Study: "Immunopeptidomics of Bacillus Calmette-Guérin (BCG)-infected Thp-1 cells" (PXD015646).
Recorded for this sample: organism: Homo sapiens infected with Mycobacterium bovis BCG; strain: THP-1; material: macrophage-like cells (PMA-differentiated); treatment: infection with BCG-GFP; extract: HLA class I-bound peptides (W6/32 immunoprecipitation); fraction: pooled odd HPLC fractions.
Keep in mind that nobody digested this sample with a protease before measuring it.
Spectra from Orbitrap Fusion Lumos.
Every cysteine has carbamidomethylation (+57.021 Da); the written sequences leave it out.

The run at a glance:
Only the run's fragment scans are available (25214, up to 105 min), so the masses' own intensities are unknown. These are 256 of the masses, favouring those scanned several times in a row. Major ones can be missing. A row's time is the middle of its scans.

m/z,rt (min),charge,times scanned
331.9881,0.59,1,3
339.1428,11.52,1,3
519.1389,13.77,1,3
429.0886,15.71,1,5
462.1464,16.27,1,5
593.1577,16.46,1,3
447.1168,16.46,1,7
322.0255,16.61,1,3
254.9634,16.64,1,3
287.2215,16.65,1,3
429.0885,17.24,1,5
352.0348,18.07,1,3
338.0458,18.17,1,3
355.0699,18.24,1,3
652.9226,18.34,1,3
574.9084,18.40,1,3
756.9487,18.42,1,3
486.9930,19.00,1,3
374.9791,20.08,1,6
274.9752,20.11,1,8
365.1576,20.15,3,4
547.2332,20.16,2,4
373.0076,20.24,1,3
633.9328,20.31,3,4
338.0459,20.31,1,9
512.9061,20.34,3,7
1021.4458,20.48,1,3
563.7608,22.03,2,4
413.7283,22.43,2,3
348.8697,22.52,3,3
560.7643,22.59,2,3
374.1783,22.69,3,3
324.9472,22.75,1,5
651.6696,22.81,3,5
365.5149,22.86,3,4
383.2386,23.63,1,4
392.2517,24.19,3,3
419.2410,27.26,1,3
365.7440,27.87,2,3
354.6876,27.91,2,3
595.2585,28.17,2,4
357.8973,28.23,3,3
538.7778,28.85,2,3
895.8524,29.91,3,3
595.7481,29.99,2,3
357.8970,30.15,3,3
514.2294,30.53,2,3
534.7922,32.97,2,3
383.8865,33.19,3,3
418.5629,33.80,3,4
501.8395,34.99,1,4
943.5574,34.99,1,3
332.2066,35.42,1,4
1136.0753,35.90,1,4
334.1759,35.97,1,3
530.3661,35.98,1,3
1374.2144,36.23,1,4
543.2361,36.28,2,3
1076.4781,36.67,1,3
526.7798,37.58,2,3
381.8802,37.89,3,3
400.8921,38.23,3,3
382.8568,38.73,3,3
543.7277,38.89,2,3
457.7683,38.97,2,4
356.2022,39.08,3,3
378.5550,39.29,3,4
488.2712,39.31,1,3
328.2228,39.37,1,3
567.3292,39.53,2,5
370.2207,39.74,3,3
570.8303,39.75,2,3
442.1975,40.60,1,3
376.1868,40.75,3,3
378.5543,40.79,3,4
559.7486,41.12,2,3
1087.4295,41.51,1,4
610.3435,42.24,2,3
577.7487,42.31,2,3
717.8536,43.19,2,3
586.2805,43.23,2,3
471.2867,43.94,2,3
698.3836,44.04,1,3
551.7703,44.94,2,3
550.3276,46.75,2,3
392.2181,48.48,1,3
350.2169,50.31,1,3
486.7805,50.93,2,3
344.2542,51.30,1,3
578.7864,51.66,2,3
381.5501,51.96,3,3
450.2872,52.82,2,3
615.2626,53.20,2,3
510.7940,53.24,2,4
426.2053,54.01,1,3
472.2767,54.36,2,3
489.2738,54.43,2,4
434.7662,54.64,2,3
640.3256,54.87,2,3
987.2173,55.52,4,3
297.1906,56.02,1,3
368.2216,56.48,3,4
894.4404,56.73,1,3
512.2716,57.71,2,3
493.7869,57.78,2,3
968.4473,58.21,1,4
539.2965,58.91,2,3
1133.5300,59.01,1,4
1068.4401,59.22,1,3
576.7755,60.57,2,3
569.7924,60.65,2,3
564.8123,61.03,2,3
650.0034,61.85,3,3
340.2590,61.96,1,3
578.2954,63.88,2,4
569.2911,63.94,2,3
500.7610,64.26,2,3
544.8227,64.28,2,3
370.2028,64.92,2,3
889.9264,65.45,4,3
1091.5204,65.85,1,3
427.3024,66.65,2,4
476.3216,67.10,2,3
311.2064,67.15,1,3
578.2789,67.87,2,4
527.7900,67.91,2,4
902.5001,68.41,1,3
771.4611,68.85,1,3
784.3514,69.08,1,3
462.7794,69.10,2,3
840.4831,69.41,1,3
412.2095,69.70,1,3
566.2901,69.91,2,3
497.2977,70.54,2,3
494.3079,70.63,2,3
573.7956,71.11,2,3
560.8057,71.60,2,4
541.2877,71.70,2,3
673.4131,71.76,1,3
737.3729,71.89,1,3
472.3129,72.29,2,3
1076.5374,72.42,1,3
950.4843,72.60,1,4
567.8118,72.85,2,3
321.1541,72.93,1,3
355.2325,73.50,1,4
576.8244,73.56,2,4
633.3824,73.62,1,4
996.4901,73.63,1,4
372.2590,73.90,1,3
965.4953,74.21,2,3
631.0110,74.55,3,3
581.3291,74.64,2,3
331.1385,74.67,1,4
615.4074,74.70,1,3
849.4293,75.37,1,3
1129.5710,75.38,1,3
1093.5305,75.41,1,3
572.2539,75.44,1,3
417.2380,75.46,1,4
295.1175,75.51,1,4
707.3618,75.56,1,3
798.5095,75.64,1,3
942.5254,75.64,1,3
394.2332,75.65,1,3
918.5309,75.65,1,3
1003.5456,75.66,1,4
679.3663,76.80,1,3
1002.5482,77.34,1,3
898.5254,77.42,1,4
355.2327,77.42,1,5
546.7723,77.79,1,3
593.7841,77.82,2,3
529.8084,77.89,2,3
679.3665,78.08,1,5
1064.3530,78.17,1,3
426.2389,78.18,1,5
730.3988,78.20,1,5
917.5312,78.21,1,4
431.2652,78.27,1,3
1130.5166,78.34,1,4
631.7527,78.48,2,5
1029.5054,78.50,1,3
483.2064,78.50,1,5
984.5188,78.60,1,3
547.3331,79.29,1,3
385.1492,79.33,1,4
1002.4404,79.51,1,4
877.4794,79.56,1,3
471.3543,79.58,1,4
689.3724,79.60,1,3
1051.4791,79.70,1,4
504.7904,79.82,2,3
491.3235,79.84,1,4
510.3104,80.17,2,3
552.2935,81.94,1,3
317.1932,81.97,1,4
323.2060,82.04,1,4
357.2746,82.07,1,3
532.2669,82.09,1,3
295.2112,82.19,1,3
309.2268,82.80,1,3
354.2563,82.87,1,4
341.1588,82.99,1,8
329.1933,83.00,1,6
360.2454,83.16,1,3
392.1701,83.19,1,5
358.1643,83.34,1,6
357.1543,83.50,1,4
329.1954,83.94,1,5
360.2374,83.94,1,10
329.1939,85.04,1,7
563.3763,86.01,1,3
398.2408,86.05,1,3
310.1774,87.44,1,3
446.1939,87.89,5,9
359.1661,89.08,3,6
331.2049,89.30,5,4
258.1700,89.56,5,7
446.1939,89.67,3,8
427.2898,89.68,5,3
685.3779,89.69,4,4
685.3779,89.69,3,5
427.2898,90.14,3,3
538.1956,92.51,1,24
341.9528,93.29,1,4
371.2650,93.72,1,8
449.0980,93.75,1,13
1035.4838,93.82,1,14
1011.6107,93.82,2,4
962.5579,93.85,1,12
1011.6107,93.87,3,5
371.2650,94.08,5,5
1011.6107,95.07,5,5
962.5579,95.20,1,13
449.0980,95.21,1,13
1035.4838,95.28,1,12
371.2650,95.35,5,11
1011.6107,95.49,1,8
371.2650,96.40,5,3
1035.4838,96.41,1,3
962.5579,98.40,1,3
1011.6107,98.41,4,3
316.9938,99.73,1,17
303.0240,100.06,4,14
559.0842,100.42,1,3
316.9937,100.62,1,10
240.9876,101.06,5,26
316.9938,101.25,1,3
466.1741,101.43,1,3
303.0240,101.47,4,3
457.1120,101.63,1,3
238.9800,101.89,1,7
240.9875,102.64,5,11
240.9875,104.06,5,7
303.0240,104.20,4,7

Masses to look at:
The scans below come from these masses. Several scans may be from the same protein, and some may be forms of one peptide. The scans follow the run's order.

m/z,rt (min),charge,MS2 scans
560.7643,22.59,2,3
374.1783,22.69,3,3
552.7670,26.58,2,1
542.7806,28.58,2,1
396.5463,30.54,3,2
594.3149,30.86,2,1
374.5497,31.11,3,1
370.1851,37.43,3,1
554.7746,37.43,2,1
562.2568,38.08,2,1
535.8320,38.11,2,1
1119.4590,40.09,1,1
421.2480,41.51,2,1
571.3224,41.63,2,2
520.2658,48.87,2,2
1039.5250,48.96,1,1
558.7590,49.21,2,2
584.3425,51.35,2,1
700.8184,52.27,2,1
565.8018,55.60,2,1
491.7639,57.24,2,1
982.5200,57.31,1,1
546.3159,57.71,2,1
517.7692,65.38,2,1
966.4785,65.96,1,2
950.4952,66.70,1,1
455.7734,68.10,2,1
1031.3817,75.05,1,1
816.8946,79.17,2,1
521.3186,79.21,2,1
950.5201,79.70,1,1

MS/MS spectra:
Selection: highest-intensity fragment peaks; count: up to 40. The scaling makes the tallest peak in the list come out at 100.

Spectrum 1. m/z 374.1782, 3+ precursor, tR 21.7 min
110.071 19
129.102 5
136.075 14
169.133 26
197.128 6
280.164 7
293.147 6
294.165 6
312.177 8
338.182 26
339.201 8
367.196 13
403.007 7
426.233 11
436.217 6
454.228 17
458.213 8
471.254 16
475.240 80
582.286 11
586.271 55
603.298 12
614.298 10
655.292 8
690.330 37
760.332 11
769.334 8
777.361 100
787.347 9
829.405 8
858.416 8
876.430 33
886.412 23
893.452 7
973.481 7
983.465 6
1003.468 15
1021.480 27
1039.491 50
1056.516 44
Annotated peaks:
338.182 → y2
475.240 → y3
603.298 → y4
690.330 → y5
777.361 → y6
876.430 → y7
973.481 → y8
458.213 → y3-NH3
586.271 → y4-NH3
760.332 → y6-NH3
858.416 → y7-H2O
280.164 → b3-CH4SO
367.196 → b4-CH4SO
454.228 → b5-CH4SO
582.286 → b6-CH4SO
169.133 → int(PV-CO)
197.128 → int(PV)
294.165 → int(HR)
110.071 → imm. H
136.075 → imm. Y
Sequence: M[+15.9949]PVSSQHRY, near certain

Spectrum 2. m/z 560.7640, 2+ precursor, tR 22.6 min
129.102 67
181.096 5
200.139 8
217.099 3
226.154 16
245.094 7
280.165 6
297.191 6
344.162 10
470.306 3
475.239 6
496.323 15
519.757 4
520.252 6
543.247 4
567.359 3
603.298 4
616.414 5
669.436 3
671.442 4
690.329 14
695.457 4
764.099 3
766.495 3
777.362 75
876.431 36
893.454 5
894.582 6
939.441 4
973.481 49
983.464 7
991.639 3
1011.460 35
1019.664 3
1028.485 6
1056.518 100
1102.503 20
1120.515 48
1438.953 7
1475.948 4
The same neutral mass as scan 1, in a different charge state. Recurring here: scan 1's y3, y4, y5, y6, y7 and y8.
Annotated peaks:
475.239 → y3
603.298 → y4
690.329 → y5
777.362 → y6
876.431 → y7
973.481 → y8
245.094 → b2
344.162 → b3
939.441 → b8
181.096 → b2-CH4SO
280.165 → b3-CH4SO
217.099 → a2
1120.515 → precursor
Sequence: M[+15.9949]PVSSQHRY, near certain

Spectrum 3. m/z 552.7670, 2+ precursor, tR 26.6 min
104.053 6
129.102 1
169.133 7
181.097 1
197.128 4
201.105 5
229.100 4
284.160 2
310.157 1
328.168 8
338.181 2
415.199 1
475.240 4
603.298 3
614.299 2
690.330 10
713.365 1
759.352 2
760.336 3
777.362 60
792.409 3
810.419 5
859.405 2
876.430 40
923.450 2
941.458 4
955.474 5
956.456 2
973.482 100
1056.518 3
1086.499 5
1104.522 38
Against scan 1, this peptide measures about 15.99 Da lighter. Shared peaks include that scan's y2, y3, y4, y5, y6, y7 and y8.
Annotated peaks:
338.181 → y2
475.240 → y3
603.298 → y4
690.330 → y5
777.362 → y6
876.430 → y7
973.482 → y8
229.100 → b2
328.168 → b3
415.199 → b4
923.450 → b8
759.352 → y6-H2O
760.336 → y6-NH3
859.405 → y7-NH3
955.474 → y8-H2O
956.456 → y8-NH3
310.157 → b3-H2O
201.105 → a2
1104.522 → precursor
169.133 → int(PV-CO)
197.128 → int(PV)
284.160 → int(PVS)
104.053 → imm. M
Sequence: MPVSSQHRY, near certain

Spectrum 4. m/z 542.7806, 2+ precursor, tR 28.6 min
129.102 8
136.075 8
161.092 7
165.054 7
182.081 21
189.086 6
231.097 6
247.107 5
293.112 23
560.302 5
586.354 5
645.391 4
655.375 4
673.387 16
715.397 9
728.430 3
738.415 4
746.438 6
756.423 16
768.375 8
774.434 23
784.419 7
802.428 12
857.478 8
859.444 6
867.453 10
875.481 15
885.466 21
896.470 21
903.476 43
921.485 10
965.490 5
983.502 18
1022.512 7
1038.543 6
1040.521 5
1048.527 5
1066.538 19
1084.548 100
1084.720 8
Annotated peaks:
182.081 → y1
768.375 → y6
896.470 → y7
983.502 → y8
189.086 → b2
560.302 → b5
673.387 → b6
774.434 → b7
903.476 → b8
293.112 → y2-H2O
965.490 → y8-H2O
655.375 → b6-H2O
756.423 → b7-H2O
885.466 → b8-H2O
161.092 → a2
645.391 → a6
746.438 → a7
875.481 → a8
1084.548 → precursor
231.097 → int(TE)
136.075 → imm. Y
Sequence: TSKKDLTEY, near certain

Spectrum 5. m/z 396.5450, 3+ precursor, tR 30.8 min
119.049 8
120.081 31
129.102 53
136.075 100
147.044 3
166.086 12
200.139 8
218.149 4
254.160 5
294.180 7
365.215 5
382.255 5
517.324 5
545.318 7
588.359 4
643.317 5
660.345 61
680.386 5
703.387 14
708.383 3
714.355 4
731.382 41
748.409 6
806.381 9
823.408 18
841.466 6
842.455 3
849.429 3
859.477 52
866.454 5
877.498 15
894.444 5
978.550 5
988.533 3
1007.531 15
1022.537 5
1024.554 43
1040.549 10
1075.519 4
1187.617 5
Annotated peaks:
166.086 → y1
294.180 → y2
365.215 → y3
1024.554 → y8
545.318 → b4
708.383 → b5
823.408 → b6
894.444 → b7
1022.537 → b8
1007.531 → y8-NH3
806.381 → b6-NH3
517.324 → a4
680.386 → a5
866.454 → a7
1187.617 → precursor
200.139 → int(AK)
254.160 → int(PR)
382.255 → int(PRK)
660.345 → int(PRKYD)
731.382 → int(PRKYDA)
120.081 → imm. F
136.075 → imm. Y
Sequence: YPRKYDAKF, near certain

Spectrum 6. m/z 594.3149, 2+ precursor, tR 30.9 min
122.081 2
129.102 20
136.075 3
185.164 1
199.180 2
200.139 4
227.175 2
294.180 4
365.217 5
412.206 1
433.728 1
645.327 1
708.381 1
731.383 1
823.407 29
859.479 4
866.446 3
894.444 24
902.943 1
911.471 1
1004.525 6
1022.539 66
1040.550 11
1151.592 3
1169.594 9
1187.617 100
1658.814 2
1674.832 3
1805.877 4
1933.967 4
Same neutral mass as scan 5, at another charge and at about the same time. The peaks in common include that scan's b5, b6, b7, b8, y2 and y3.
Annotated peaks:
294.180 → y2
365.217 → y3
708.381 → b5
823.407 → b6
412.206 → b6(2+)
894.444 → b7
1022.539 → b8
1004.525 → b8-H2O
866.446 → a7
1187.617 → precursor
200.139 → int(AK)
731.383 → int(PRKYDA)
136.075 → imm. Y
Sequence: YPRKYDAKF, near certain

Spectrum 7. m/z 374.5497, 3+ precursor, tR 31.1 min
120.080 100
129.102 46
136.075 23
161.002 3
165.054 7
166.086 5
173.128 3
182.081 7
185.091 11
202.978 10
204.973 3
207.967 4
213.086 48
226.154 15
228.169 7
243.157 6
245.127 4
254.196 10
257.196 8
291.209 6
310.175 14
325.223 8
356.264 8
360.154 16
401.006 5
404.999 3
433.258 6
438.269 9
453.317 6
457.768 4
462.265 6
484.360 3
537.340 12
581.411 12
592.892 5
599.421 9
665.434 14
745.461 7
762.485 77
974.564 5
Annotated peaks:
182.081 → y1
310.175 → y2
438.269 → y3
537.340 → y4
665.434 → y5
762.485 → y6
974.564 → y8
245.127 → b2
360.154 → b3
745.461 → y6-NH3
462.265 → b8-NH3(2+)
185.091 → int(PD-CO)
213.086 → int(PD)
226.154 → int(PK)
228.169 → int(KV)
257.196 → int(KK)
325.223 → int(PKV)
356.264 → int(KVK)
453.317 → int(PKVK)
484.360 → int(KVKK)
581.411 → int(PKVKK)
120.080 → imm. F
136.075 → imm. Y
Sequence: FPDPKVKKY, near certain

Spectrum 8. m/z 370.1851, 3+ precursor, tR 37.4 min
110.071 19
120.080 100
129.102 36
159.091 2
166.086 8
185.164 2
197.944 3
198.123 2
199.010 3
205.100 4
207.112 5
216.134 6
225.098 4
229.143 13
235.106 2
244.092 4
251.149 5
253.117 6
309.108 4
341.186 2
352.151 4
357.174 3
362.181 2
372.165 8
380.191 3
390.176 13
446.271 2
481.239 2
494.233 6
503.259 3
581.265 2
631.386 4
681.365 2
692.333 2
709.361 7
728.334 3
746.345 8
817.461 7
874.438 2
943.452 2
Annotated peaks:
166.086 → y1
253.117 → y2
390.176 → y3
503.259 → y4
746.345 → y6
874.438 → y7
481.239 → y8(2+)
235.106 → b2
943.452 → b8
372.165 → y3-H2O
728.334 → y6-H2O
207.112 → a2
198.123 → int(SK-H2O)
216.134 → int(SK)
225.098 → int(HS)
244.092 → int(NE)
251.149 → int(IH)
357.174 → int(NEI)
362.181 → int(EIH-H2O)
380.191 → int(EIH)
494.233 → int(NEIH)
110.071 → imm. H
120.080 → imm. F
Sequence: FSKNEIHSF, near certain

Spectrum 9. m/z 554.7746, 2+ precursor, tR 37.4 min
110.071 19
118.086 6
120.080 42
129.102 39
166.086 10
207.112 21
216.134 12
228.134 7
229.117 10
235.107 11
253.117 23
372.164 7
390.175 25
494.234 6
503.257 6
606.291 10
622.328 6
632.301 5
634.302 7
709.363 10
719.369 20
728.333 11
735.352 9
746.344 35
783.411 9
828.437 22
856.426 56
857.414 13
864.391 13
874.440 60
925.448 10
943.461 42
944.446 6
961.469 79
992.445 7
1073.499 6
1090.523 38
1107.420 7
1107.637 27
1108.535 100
Same neutral mass as scan 8, in a different charge state and at about the same time. Shared peaks include that scan's b2, b8, y1, y2, y3, y4, y6 and y7.
Annotated peaks:
166.086 → y1
253.117 → y2
390.175 → y3
503.257 → y4
632.301 → y5
746.344 → y6
874.440 → y7
961.469 → y8
235.107 → b2
606.291 → b5
719.369 → b6
856.426 → b7
943.461 → b8
372.164 → y3-H2O
728.333 → y6-H2O
857.414 → y7-NH3
944.446 → y8-NH3
925.448 → b8-H2O
207.112 → a2
828.437 → a7
1108.535 → precursor
216.134 → int(SK)
494.234 → int(NEIH)
110.071 → imm. H
120.080 → imm. F
Sequence: FSKNEIHSF, near certain

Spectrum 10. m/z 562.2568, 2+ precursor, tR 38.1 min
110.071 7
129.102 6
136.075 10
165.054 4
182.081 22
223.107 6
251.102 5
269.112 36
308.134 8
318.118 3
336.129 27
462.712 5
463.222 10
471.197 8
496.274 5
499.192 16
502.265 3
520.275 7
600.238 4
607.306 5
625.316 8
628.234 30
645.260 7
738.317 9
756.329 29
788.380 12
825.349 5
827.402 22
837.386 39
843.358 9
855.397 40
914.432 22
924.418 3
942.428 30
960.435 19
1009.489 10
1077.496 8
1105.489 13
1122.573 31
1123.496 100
Annotated peaks:
182.081 → y1
269.112 → y2
496.274 → y4
625.316 → y5
788.380 → y6
463.222 → y7(2+)
336.129 → b3
499.192 → b4
628.234 → b5
756.329 → b6
855.397 → b7
942.428 → b8
251.102 → y2-H2O
607.306 → y5-H2O
318.118 → b3-H2O
738.317 → b6-H2O
837.386 → b7-H2O
924.418 → b8-H2O
462.712 → b8-H2O(2+)
308.134 → a3
471.197 → a4
600.238 → a5
827.402 → a7
914.432 → a8
1123.496 → precursor
520.275 → int(YEKV)
110.071 → imm. H
136.075 → imm. Y
Sequence: [-17.0265]-QSHYEKVSY, near certain

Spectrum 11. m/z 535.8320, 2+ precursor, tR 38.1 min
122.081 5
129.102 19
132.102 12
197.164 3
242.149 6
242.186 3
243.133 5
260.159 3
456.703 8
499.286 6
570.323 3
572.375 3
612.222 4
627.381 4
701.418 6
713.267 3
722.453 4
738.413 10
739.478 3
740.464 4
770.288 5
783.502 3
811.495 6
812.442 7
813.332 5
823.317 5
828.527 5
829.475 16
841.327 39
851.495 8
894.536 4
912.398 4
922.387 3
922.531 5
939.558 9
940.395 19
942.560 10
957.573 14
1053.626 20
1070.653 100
Annotated peaks:
132.102 → y1
260.159 → y2
572.375 → y5
701.418 → y6
829.475 → y7
942.560 → y8
242.186 → b2
499.286 → b4
627.381 → b5
740.464 → b6
811.495 → b7
939.558 → b8
242.149 → y2-H2O
243.133 → y2-NH3
812.442 → y7-NH3
722.453 → b6-H2O
922.531 → b8-NH3
783.502 → a7
1070.653 → precursor
Sequence: KIQEKLAQL, near certain

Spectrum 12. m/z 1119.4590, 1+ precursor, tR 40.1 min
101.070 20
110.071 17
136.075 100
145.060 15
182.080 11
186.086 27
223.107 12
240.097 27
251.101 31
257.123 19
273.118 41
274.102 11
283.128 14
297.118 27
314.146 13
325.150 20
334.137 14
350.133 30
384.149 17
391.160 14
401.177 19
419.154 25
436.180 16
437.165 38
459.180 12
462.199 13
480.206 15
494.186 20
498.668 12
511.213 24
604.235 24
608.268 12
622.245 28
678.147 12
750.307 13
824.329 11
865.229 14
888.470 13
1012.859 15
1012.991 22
Annotated peaks:
182.080 → y1
283.128 → y2
350.133 → b3
437.165 → b4
494.186 → b5
622.245 → b6
750.307 → b7
480.206 → y4-H2O
608.268 → y5-H2O
604.235 → b6-H2O
273.118 → int(SGQ)
314.146 → int(GQQ)
401.177 → int(SGQQ)
436.180 → int(YSGQ)
101.070 → imm. Q
136.075 → imm. Y
Sequence: ADYSGQQSTY, near certain

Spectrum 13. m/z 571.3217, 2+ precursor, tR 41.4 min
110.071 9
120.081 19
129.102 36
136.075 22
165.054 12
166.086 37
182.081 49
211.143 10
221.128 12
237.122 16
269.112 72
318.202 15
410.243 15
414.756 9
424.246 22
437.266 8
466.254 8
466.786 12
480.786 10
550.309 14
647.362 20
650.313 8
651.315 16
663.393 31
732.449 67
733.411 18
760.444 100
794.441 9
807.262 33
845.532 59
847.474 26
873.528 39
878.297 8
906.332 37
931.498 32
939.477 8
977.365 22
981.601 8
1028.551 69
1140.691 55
Annotated peaks:
182.081 → y1
269.112 → y2
794.441 → y7
931.498 → y8
466.254 → y8(2+)
1028.551 → y9
211.143 → b2
647.362 → b6
760.444 → b7
873.528 → b8
437.266 → b8(2+)
480.786 → b9(2+)
732.449 → a7
845.532 → a8
110.071 → imm. H
136.075 → imm. Y
Sequence: LPHKGNILSY, near certain

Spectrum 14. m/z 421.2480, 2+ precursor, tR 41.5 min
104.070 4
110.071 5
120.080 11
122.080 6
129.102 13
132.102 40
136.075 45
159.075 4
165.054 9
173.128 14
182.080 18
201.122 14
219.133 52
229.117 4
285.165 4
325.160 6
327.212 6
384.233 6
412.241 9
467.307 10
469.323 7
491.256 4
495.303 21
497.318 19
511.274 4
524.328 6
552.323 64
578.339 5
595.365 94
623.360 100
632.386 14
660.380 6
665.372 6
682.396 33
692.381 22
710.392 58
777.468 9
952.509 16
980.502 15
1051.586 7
Annotated peaks:
132.102 → y1
219.133 → y2
327.212 → b3
495.303 → b5
552.323 → b6
623.360 → b7
710.392 → b8
201.122 → y2-H2O
692.381 → b8-H2O
467.307 → a5
524.328 → a6
595.365 → a7
682.396 → a8
412.241 → precursor-H2O(2+)
159.075 → int(AS)
Sequence: RLGPAGASL, near certain

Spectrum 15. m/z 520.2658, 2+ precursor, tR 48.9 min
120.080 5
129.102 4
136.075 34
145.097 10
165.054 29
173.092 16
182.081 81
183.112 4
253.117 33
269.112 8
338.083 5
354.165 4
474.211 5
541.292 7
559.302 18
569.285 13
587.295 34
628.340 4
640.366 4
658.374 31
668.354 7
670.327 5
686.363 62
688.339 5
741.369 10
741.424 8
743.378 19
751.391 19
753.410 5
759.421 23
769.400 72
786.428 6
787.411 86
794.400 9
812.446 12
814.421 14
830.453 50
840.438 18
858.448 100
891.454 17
Annotated peaks:
182.081 → y1
253.117 → y2
354.165 → y3
474.211 → b4
587.295 → b5
686.363 → b6
787.411 → b7
858.448 → b8
569.285 → b5-H2O
668.354 → b6-H2O
769.400 → b7-H2O
840.438 → b8-H2O
559.302 → a5
759.421 → a7
830.453 → a8
145.097 → int(TA-CO)
173.092 → int(TA)
136.075 → imm. Y
Sequence: EGRMIVTAY, near certain

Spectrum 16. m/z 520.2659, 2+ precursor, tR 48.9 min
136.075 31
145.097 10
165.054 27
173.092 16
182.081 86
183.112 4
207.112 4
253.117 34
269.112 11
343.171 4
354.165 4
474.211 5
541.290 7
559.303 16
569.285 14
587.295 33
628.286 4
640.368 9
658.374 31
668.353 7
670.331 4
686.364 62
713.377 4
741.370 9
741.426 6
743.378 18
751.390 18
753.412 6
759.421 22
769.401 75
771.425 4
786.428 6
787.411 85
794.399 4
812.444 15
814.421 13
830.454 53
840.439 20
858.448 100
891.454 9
Same precursor as scan 15 and at about the same time. The peaks in common include that scan's b4, b5, b6, b7, b8, y1, y2 and y3.
Annotated peaks:
182.081 → y1
253.117 → y2
354.165 → y3
343.171 → b3
474.211 → b4
587.295 → b5
686.364 → b6
787.411 → b7
858.448 → b8
569.285 → b5-H2O
668.353 → b6-H2O
769.401 → b7-H2O
840.439 → b8-H2O
559.303 → a5
759.421 → a7
830.454 → a8
145.097 → int(TA-CO)
173.092 → int(TA)
136.075 → imm. Y
Sequence: EGRMIVTAY, near certain

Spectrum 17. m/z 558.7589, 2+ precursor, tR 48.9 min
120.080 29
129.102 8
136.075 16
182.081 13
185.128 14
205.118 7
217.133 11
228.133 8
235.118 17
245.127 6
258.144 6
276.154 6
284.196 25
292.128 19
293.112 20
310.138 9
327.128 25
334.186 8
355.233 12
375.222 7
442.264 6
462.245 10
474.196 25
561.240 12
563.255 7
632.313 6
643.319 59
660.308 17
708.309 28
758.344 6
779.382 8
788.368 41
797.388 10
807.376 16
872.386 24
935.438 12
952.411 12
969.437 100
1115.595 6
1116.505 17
Annotated peaks:
182.081 → y1
310.138 → y2
643.319 → y5
758.344 → y6
872.386 → y7
969.437 → y8
245.127 → b2
474.196 → b4
708.309 → b6
807.376 → b7
935.438 → b8
292.128 → y2-H2O
293.112 → y2-NH3
952.411 → y8-NH3
217.133 → a2
779.382 → a7
1116.505 → precursor
228.133 → int(VQ)
235.118 → int(PH)
327.128 → int(PND)
334.186 → int(PHV)
462.245 → int(PHVQ)
561.240 → int(PNDPH)
660.308 → int(PNDPHV)
120.080 → imm. F
136.075 → imm. Y
Sequence: FPNDPHVQY, near certain

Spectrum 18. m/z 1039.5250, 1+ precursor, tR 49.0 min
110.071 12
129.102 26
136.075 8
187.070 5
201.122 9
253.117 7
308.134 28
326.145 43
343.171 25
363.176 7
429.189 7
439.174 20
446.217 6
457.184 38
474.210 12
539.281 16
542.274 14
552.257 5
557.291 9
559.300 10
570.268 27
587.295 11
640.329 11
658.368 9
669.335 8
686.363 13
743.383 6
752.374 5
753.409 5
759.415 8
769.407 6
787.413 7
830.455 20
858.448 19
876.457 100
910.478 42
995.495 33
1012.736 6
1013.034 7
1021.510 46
The same neutral mass as scan 16, at another charge and at about the same time. The peaks in common include that scan's b3, b4, b5, b6, b7, b8 and y2.
Annotated peaks:
253.117 → y2
910.478 → y8
187.070 → b2
343.171 → b3
474.210 → b4
587.295 → b5
686.363 → b6
787.413 → b7
858.448 → b8
457.184 → b4-NH3
570.268 → b5-NH3
669.335 → b6-NH3
446.217 → a4
559.300 → a5
658.368 → a6
759.415 → a7
830.455 → a8
1021.510 → precursor-H2O
136.075 → imm. Y
Sequence: EGRMIVTAY, near certain

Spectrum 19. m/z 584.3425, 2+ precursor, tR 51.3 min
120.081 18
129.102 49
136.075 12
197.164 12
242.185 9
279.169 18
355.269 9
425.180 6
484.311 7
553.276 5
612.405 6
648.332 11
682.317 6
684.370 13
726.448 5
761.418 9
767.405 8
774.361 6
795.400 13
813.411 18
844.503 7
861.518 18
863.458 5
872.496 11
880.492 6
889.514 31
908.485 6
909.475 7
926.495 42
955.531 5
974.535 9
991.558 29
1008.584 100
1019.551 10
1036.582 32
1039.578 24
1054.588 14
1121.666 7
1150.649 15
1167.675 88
Annotated peaks:
279.169 → y2
684.370 → y5
813.411 → y6
926.495 → y7
1039.578 → y8
242.185 → b2
355.269 → b3
484.311 → b4
612.405 → b5
726.448 → b6
889.514 → b7
1036.582 → b8
795.400 → y6-H2O
908.485 → y7-H2O
909.475 → y7-NH3
1019.551 → b8-NH3
861.518 → a7
1008.584 → a8
1167.675 → precursor
425.180 → int(NYF)
553.276 → int(KNYF)
120.081 → imm. F
136.075 → imm. Y
Sequence: KLIEKNYFL, near certain

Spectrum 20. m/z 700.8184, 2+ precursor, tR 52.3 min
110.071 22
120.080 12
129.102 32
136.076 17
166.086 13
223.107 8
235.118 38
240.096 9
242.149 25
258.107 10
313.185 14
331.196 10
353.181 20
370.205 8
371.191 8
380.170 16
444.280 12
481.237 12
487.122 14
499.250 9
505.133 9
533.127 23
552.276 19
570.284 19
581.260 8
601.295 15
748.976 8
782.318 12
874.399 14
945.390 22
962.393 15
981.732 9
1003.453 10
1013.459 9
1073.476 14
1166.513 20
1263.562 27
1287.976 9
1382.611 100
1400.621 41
Annotated peaks:
166.086 → y1
223.107 → y2
601.295 → y5
874.399 → y7
1003.453 → y8
1166.513 → y9
1263.562 → y10
235.118 → b2
380.170 → b3-H2O
782.318 → b6-H2O
945.390 → b7-H2O
1073.476 → b8-H2O
1400.621 → precursor
110.071 → imm. H
120.080 → imm. F
136.076 → imm. Y
Sequence: HPYESWYKSGF, near certain

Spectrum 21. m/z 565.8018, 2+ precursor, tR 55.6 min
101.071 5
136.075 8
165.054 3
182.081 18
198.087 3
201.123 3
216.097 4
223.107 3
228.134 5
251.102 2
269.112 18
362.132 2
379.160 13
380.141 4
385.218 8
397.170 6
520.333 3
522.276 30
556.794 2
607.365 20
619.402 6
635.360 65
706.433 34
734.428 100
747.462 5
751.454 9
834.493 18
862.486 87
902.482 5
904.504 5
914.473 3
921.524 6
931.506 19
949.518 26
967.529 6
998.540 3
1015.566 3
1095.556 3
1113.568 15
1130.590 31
Annotated peaks:
182.081 → y1
269.112 → y2
397.170 → y3
902.482 → y7
1015.566 → y8
385.218 → b3
522.276 → b4
635.360 → b5
734.428 → b6
862.486 → b7
949.518 → b8
251.102 → y2-H2O
379.160 → y3-H2O
380.141 → y3-NH3
998.540 → y8-NH3
931.506 → b8-H2O
201.123 → a2
607.365 → a5
706.433 → a6
834.493 → a7
921.524 → a8
556.794 → precursor-H2O(2+)
1130.590 → precursor
198.087 → int(QS-H2O)
216.097 → int(QS)
228.134 → int(VQ)
520.333 → int(LRHL)
101.071 → imm. Q
136.075 → imm. Y
Sequence: DLRHLVQSY, near certain

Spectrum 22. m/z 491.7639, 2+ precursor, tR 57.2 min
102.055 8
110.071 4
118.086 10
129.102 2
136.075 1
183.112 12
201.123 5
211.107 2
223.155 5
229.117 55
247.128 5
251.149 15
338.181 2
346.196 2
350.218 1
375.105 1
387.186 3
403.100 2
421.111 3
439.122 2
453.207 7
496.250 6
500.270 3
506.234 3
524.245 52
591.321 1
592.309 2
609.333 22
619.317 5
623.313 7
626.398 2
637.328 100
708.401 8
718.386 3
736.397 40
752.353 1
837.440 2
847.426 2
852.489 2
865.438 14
Annotated peaks:
118.086 → y1
247.128 → y2
346.196 → y3
251.149 → b2
338.181 → b3
453.207 → b4
524.245 → b5
637.328 → b6
736.397 → b7
865.438 → b8
229.117 → y2-H2O
506.234 → b5-H2O
619.317 → b6-H2O
718.386 → b7-H2O
847.426 → b8-H2O
223.155 → a2
496.250 → a5
609.333 → a6
708.401 → a7
837.440 → a8
183.112 → int(LS-H2O)
201.123 → int(LS)
387.186 → int(LSDA)
102.055 → imm. E
110.071 → imm. H
Sequence: HLSDAIVEV, near certain

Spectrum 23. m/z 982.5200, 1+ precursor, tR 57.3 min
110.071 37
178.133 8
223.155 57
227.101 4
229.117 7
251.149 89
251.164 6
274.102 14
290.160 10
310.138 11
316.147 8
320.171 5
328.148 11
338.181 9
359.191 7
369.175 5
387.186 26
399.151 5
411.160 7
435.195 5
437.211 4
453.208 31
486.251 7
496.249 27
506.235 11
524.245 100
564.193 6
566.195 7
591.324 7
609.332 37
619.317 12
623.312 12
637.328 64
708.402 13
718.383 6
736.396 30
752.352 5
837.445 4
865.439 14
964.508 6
Same neutral mass as scan 22, in a different charge state and at about the same time. Recurring here: that scan's b2, b3, b4, b5, b6, b7 and b8.
Annotated peaks:
251.149 → b2
338.181 → b3
453.208 → b4
524.245 → b5
637.328 → b6
736.396 → b7
865.439 → b8
229.117 → y2-H2O
435.195 → b4-H2O
506.235 → b5-H2O
619.317 → b6-H2O
718.383 → b7-H2O
223.155 → a2
496.249 → a5
609.332 → a6
708.402 → a7
837.445 → a8
964.508 → precursor-H2O
274.102 → int(SDA)
316.147 → int(LSD)
387.186 → int(LSDA)
110.071 → imm. H
Sequence: HLSDAIVEV, near certain

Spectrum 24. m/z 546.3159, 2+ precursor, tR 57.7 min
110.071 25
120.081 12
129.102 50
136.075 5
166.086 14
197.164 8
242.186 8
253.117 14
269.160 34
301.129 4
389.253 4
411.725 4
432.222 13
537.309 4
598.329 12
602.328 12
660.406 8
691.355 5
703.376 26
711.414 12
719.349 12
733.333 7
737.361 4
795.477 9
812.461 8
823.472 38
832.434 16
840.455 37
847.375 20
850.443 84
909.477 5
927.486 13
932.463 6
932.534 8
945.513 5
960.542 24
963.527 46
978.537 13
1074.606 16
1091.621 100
Annotated peaks:
269.160 → y2
432.222 → y3
602.328 → y5
703.376 → y6
850.443 → y7
963.527 → y8
242.186 → b2
389.253 → b3
660.406 → b6
823.472 → b7
832.434 → y7-H2O
945.513 → y8-H2O
795.477 → a7
537.309 → precursor-H2O(2+)
1091.621 → precursor
301.129 → int(YH)
110.071 → imm. H
120.081 → imm. F
136.075 → imm. Y
Sequence: KLFTGLYHI, near certain

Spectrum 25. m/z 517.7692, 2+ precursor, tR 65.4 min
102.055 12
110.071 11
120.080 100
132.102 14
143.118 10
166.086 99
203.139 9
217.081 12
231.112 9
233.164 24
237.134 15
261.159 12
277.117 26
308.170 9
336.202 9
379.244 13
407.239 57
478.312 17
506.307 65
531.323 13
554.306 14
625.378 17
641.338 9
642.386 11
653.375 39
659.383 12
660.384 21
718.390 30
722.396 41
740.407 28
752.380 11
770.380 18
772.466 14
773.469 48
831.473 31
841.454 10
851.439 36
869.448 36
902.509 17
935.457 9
Annotated peaks:
166.086 → y1
935.457 → y8
407.239 → b4
506.307 → b5
653.375 → b6
740.407 → b7
869.448 → b8
277.117 → y2-H2O
722.396 → b7-H2O
851.439 → b8-H2O
143.118 → a2
379.244 → a4
478.312 → a5
625.378 → a6
841.454 → a8
217.081 → int(SE)
237.134 → int(VH)
308.170 → int(AVH)
336.202 → int(VHV)
102.055 → imm. E
110.071 → imm. H
120.080 → imm. F
Sequence: VAVHVFSEF, near certain

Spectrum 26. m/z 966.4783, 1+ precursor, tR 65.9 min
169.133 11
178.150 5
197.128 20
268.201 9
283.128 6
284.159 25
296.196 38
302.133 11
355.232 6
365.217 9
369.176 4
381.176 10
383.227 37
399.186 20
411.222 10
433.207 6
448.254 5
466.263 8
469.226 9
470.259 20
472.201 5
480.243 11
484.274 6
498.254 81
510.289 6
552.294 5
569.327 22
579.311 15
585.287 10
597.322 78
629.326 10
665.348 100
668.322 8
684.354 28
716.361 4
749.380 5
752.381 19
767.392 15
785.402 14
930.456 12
Annotated peaks:
283.128 → y2
469.226 → y4
665.348 → y6
752.381 → y7
302.133 → b3
399.186 → b4
498.254 → b5
597.322 → b6
684.354 → b7
785.402 → b8
381.176 → b4-H2O
480.243 → b5-H2O
579.311 → b6-H2O
767.392 → b8-H2O
470.259 → a5
569.327 → a6
169.133 → int(PV-CO)
197.128 → int(PV)
284.159 → int(VSP)
296.196 → int(PVV)
383.227 → int(VSPV)
484.274 → int(PVVST)
Sequence: DVSPVVSTY, near certain

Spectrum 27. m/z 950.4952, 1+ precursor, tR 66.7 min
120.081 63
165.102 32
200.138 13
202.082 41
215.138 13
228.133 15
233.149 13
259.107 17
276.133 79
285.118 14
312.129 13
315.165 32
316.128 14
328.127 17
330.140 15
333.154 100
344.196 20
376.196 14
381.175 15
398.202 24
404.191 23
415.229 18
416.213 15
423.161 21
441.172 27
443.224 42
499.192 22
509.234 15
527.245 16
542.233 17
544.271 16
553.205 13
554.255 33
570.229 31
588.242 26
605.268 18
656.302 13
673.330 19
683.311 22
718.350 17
Annotated peaks:
233.149 → y2
276.133 → b2
333.154 → b3
404.191 → b4
605.268 → b6
718.350 → b7
215.138 → y2-H2O
588.242 → b6-NH3
376.196 → a4
315.165 → int(SNL)
330.140 → int(GASN)
416.213 → int(SNLT)
120.081 → imm. F
Sequence: FQGASNLTL, very likely

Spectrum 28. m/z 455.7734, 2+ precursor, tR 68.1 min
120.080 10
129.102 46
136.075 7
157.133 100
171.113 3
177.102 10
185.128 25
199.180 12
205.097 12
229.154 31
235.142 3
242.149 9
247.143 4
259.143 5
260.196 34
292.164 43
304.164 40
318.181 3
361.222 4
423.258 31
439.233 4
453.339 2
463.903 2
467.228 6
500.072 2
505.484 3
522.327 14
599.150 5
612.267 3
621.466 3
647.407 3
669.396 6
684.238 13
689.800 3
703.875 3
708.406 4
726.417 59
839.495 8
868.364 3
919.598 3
Annotated peaks:
260.196 → y2
423.258 → y3
522.327 → y4
669.396 → y5
726.417 → y6
839.495 → y7
185.128 → b2
242.149 → b3
157.133 → a2
171.113 → int(LG)
177.102 → int(GF-CO)
205.097 → int(GF)
247.143 → int(FV)
292.164 → int(YK)
304.164 → int(GFV)
318.181 → int(LGF)
467.228 → int(GFVY)
120.080 → imm. F
136.075 → imm. Y
Sequence: ALGFVYKL, very likely; or ALGFVLYK, long shot
The fragments do not clearly separate these candidates.

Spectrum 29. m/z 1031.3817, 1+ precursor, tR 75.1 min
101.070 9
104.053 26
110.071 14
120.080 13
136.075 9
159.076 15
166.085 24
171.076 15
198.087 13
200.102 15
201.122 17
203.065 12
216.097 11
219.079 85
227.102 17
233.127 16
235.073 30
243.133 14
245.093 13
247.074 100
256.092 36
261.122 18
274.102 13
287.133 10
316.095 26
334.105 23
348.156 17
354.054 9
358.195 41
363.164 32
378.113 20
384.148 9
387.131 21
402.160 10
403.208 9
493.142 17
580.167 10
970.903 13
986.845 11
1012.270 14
Annotated peaks:
166.085 → y1
247.074 → b2
378.113 → b3
493.142 → b4
580.167 → b5
363.164 → y3-H2O
219.079 → a2
256.092 → int(DSA-H2O)
274.102 → int(DSA)
287.133 → int(SAQ)
316.095 → int(MDS-H2O)
334.105 → int(MDS)
402.160 → int(DSAQ)
101.070 → imm. Q
104.053 → imm. M
120.080 → imm. F
Sequence: DMMDSAQSF, near certain

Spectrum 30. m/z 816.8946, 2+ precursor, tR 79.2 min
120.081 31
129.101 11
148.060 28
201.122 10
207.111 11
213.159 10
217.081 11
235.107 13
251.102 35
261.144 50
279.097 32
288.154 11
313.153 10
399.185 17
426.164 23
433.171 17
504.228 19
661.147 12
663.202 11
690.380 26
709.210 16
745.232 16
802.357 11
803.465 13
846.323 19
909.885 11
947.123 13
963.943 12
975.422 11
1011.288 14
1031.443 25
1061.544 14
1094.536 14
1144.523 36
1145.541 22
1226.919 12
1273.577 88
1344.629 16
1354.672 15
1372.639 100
Annotated peaks:
148.060 → y1
261.144 → y2
1354.672 → y11
279.097 → b2
426.164 → b3
846.323 → b6
1031.443 → b8
1144.523 → b9
1273.577 → b10
1372.639 → b11
1061.544 → y9-NH3
251.102 → a2
213.159 → int(VI)
120.081 → imm. F
Sequence: DYFEQYGKIEVIE, near certain

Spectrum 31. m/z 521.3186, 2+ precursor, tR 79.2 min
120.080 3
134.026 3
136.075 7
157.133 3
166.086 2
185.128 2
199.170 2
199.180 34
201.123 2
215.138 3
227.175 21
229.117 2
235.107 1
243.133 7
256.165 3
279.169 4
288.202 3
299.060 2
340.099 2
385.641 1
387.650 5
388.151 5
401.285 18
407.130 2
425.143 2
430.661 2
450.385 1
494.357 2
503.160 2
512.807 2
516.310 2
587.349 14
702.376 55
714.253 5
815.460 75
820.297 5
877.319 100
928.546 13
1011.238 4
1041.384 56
Annotated peaks:
288.202 → y2
401.285 → y3
516.310 → y4
587.349 → y5
702.376 → y6
815.460 → y7
928.546 → y8
227.175 → b2
199.180 → a2
512.807 → precursor-NH3(2+)
201.123 → int(ID-CO)
229.117 → int(ID)
Sequence: LLIDADLRI, near certain

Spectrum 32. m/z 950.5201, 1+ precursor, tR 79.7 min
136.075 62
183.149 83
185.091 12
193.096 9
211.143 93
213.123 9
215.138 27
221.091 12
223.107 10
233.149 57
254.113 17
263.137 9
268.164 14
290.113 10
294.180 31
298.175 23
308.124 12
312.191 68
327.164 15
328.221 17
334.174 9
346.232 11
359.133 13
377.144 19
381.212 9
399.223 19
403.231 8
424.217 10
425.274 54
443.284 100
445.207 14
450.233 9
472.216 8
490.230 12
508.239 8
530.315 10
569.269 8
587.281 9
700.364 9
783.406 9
Annotated peaks:
233.149 → y2
346.232 → y3
443.284 → y4
530.315 → y5
334.174 → b3
508.239 → b5
215.138 → y2-H2O
328.221 → y3-H2O
425.274 → y4-H2O
490.230 → b5-H2O
587.281 → b6-H2O
700.364 → b7-H2O
290.113 → int(GYS-H2O)
294.180 → int(PLT-H2O)
298.175 → int(SPL)
308.124 → int(GYS)
312.191 → int(PLT)
399.223 → int(SPLT)
136.075 → imm. Y
Sequence: IGYSSPLTL, near certain

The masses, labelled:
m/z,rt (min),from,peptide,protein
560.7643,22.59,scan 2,M[+15.9949]PVSSQHRY,RAF1
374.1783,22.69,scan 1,M[+15.9949]PVSSQHRY,RAF1
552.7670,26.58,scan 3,MPVSSQHRY,RAF1
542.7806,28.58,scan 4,TSKKDLTEY,HNRNPDL
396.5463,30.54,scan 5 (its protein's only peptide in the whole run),YPRKYDAKF,NUFIP1 (rests on one peptide)
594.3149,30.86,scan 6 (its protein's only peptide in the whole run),YPRKYDAKF,NUFIP1 (rests on one peptide)
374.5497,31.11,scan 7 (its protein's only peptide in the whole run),FPDPKVKKY,FBXO6 (rests on one peptide)
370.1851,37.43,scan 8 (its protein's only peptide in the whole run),FSKNEIHSF,CYB5R4 (rests on one peptide)
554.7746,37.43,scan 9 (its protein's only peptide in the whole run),FSKNEIHSF,CYB5R4 (rests on one peptide)
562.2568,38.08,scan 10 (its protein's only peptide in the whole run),[-17.0265]-QSHYEKVSY,INTS9 (rests on one peptide)
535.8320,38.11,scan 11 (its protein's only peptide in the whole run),KIQEKLAQL,SIKE1 (rests on one peptide)
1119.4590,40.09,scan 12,ADYSGQQSTY,HNRNPDL
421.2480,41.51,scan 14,RLGPAGASL,SP9 (or a close relative)
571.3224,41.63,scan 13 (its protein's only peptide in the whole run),LPHKGNILSY,TMEM126A (rests on one peptide)
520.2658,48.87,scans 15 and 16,EGRMIVTAY,TADA1
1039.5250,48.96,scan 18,EGRMIVTAY,TADA1
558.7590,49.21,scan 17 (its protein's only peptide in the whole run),FPNDPHVQY,RASA2 (rests on one peptide)
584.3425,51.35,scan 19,KLIEKNYFL,DDX18
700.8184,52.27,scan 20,HPYESWYKSGF,SP9
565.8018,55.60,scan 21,DLRHLVQSY,GFI1
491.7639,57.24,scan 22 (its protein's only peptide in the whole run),HLSDAIVEV,AVL9 (rests on one peptide)
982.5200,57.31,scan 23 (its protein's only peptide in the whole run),HLSDAIVEV,AVL9 (rests on one peptide)
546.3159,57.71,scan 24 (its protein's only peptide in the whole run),KLFTGLYHI,CCR2 (rests on one peptide)
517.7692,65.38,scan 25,VAVHVFSEF,TMC6
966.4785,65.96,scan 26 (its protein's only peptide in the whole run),DVSPVVSTY,MAP7D3 (rests on one peptide)
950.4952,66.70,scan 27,FQGASNLTL,DDX18
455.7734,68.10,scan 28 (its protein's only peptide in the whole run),ALGFVYKL,IFIT5 (rests on one peptide)
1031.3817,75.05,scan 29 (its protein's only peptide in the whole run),DMMDSAQSF,TMEM59 (rests on one peptide)
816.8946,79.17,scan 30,DYFEQYGKIEVIE,HNRNPA1 (or a close relative)
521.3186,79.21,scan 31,LLIDADLRI,HIPK3
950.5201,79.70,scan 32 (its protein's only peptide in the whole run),IGYSSPLTL,ACSL4 (rests on one peptide)

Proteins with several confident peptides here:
- Scans 4 and 12: 2 peptides of Heterogeneous nuclear ribonucleoprotein D-like (HNRNPDL, O14979, Homo sapiens). These scans cover residues 159-167 and 394-403 of its 420 residues.
- Scans 14 and 20: 2 peptides of Transcription factor Sp9 (SP9, P0CG40, Homo sapiens). These scans cover residues 153-163 and 318-326 of its 484 residues. 1 of the peptides could also come from a close relative.
- Scans 19 and 27: 2 peptides of ATP-dependent RNA helicase DDX18 (DDX18, Q9NVP1, Homo sapiens). These scans cover residues 27-35 and 567-575 of its 670 residues.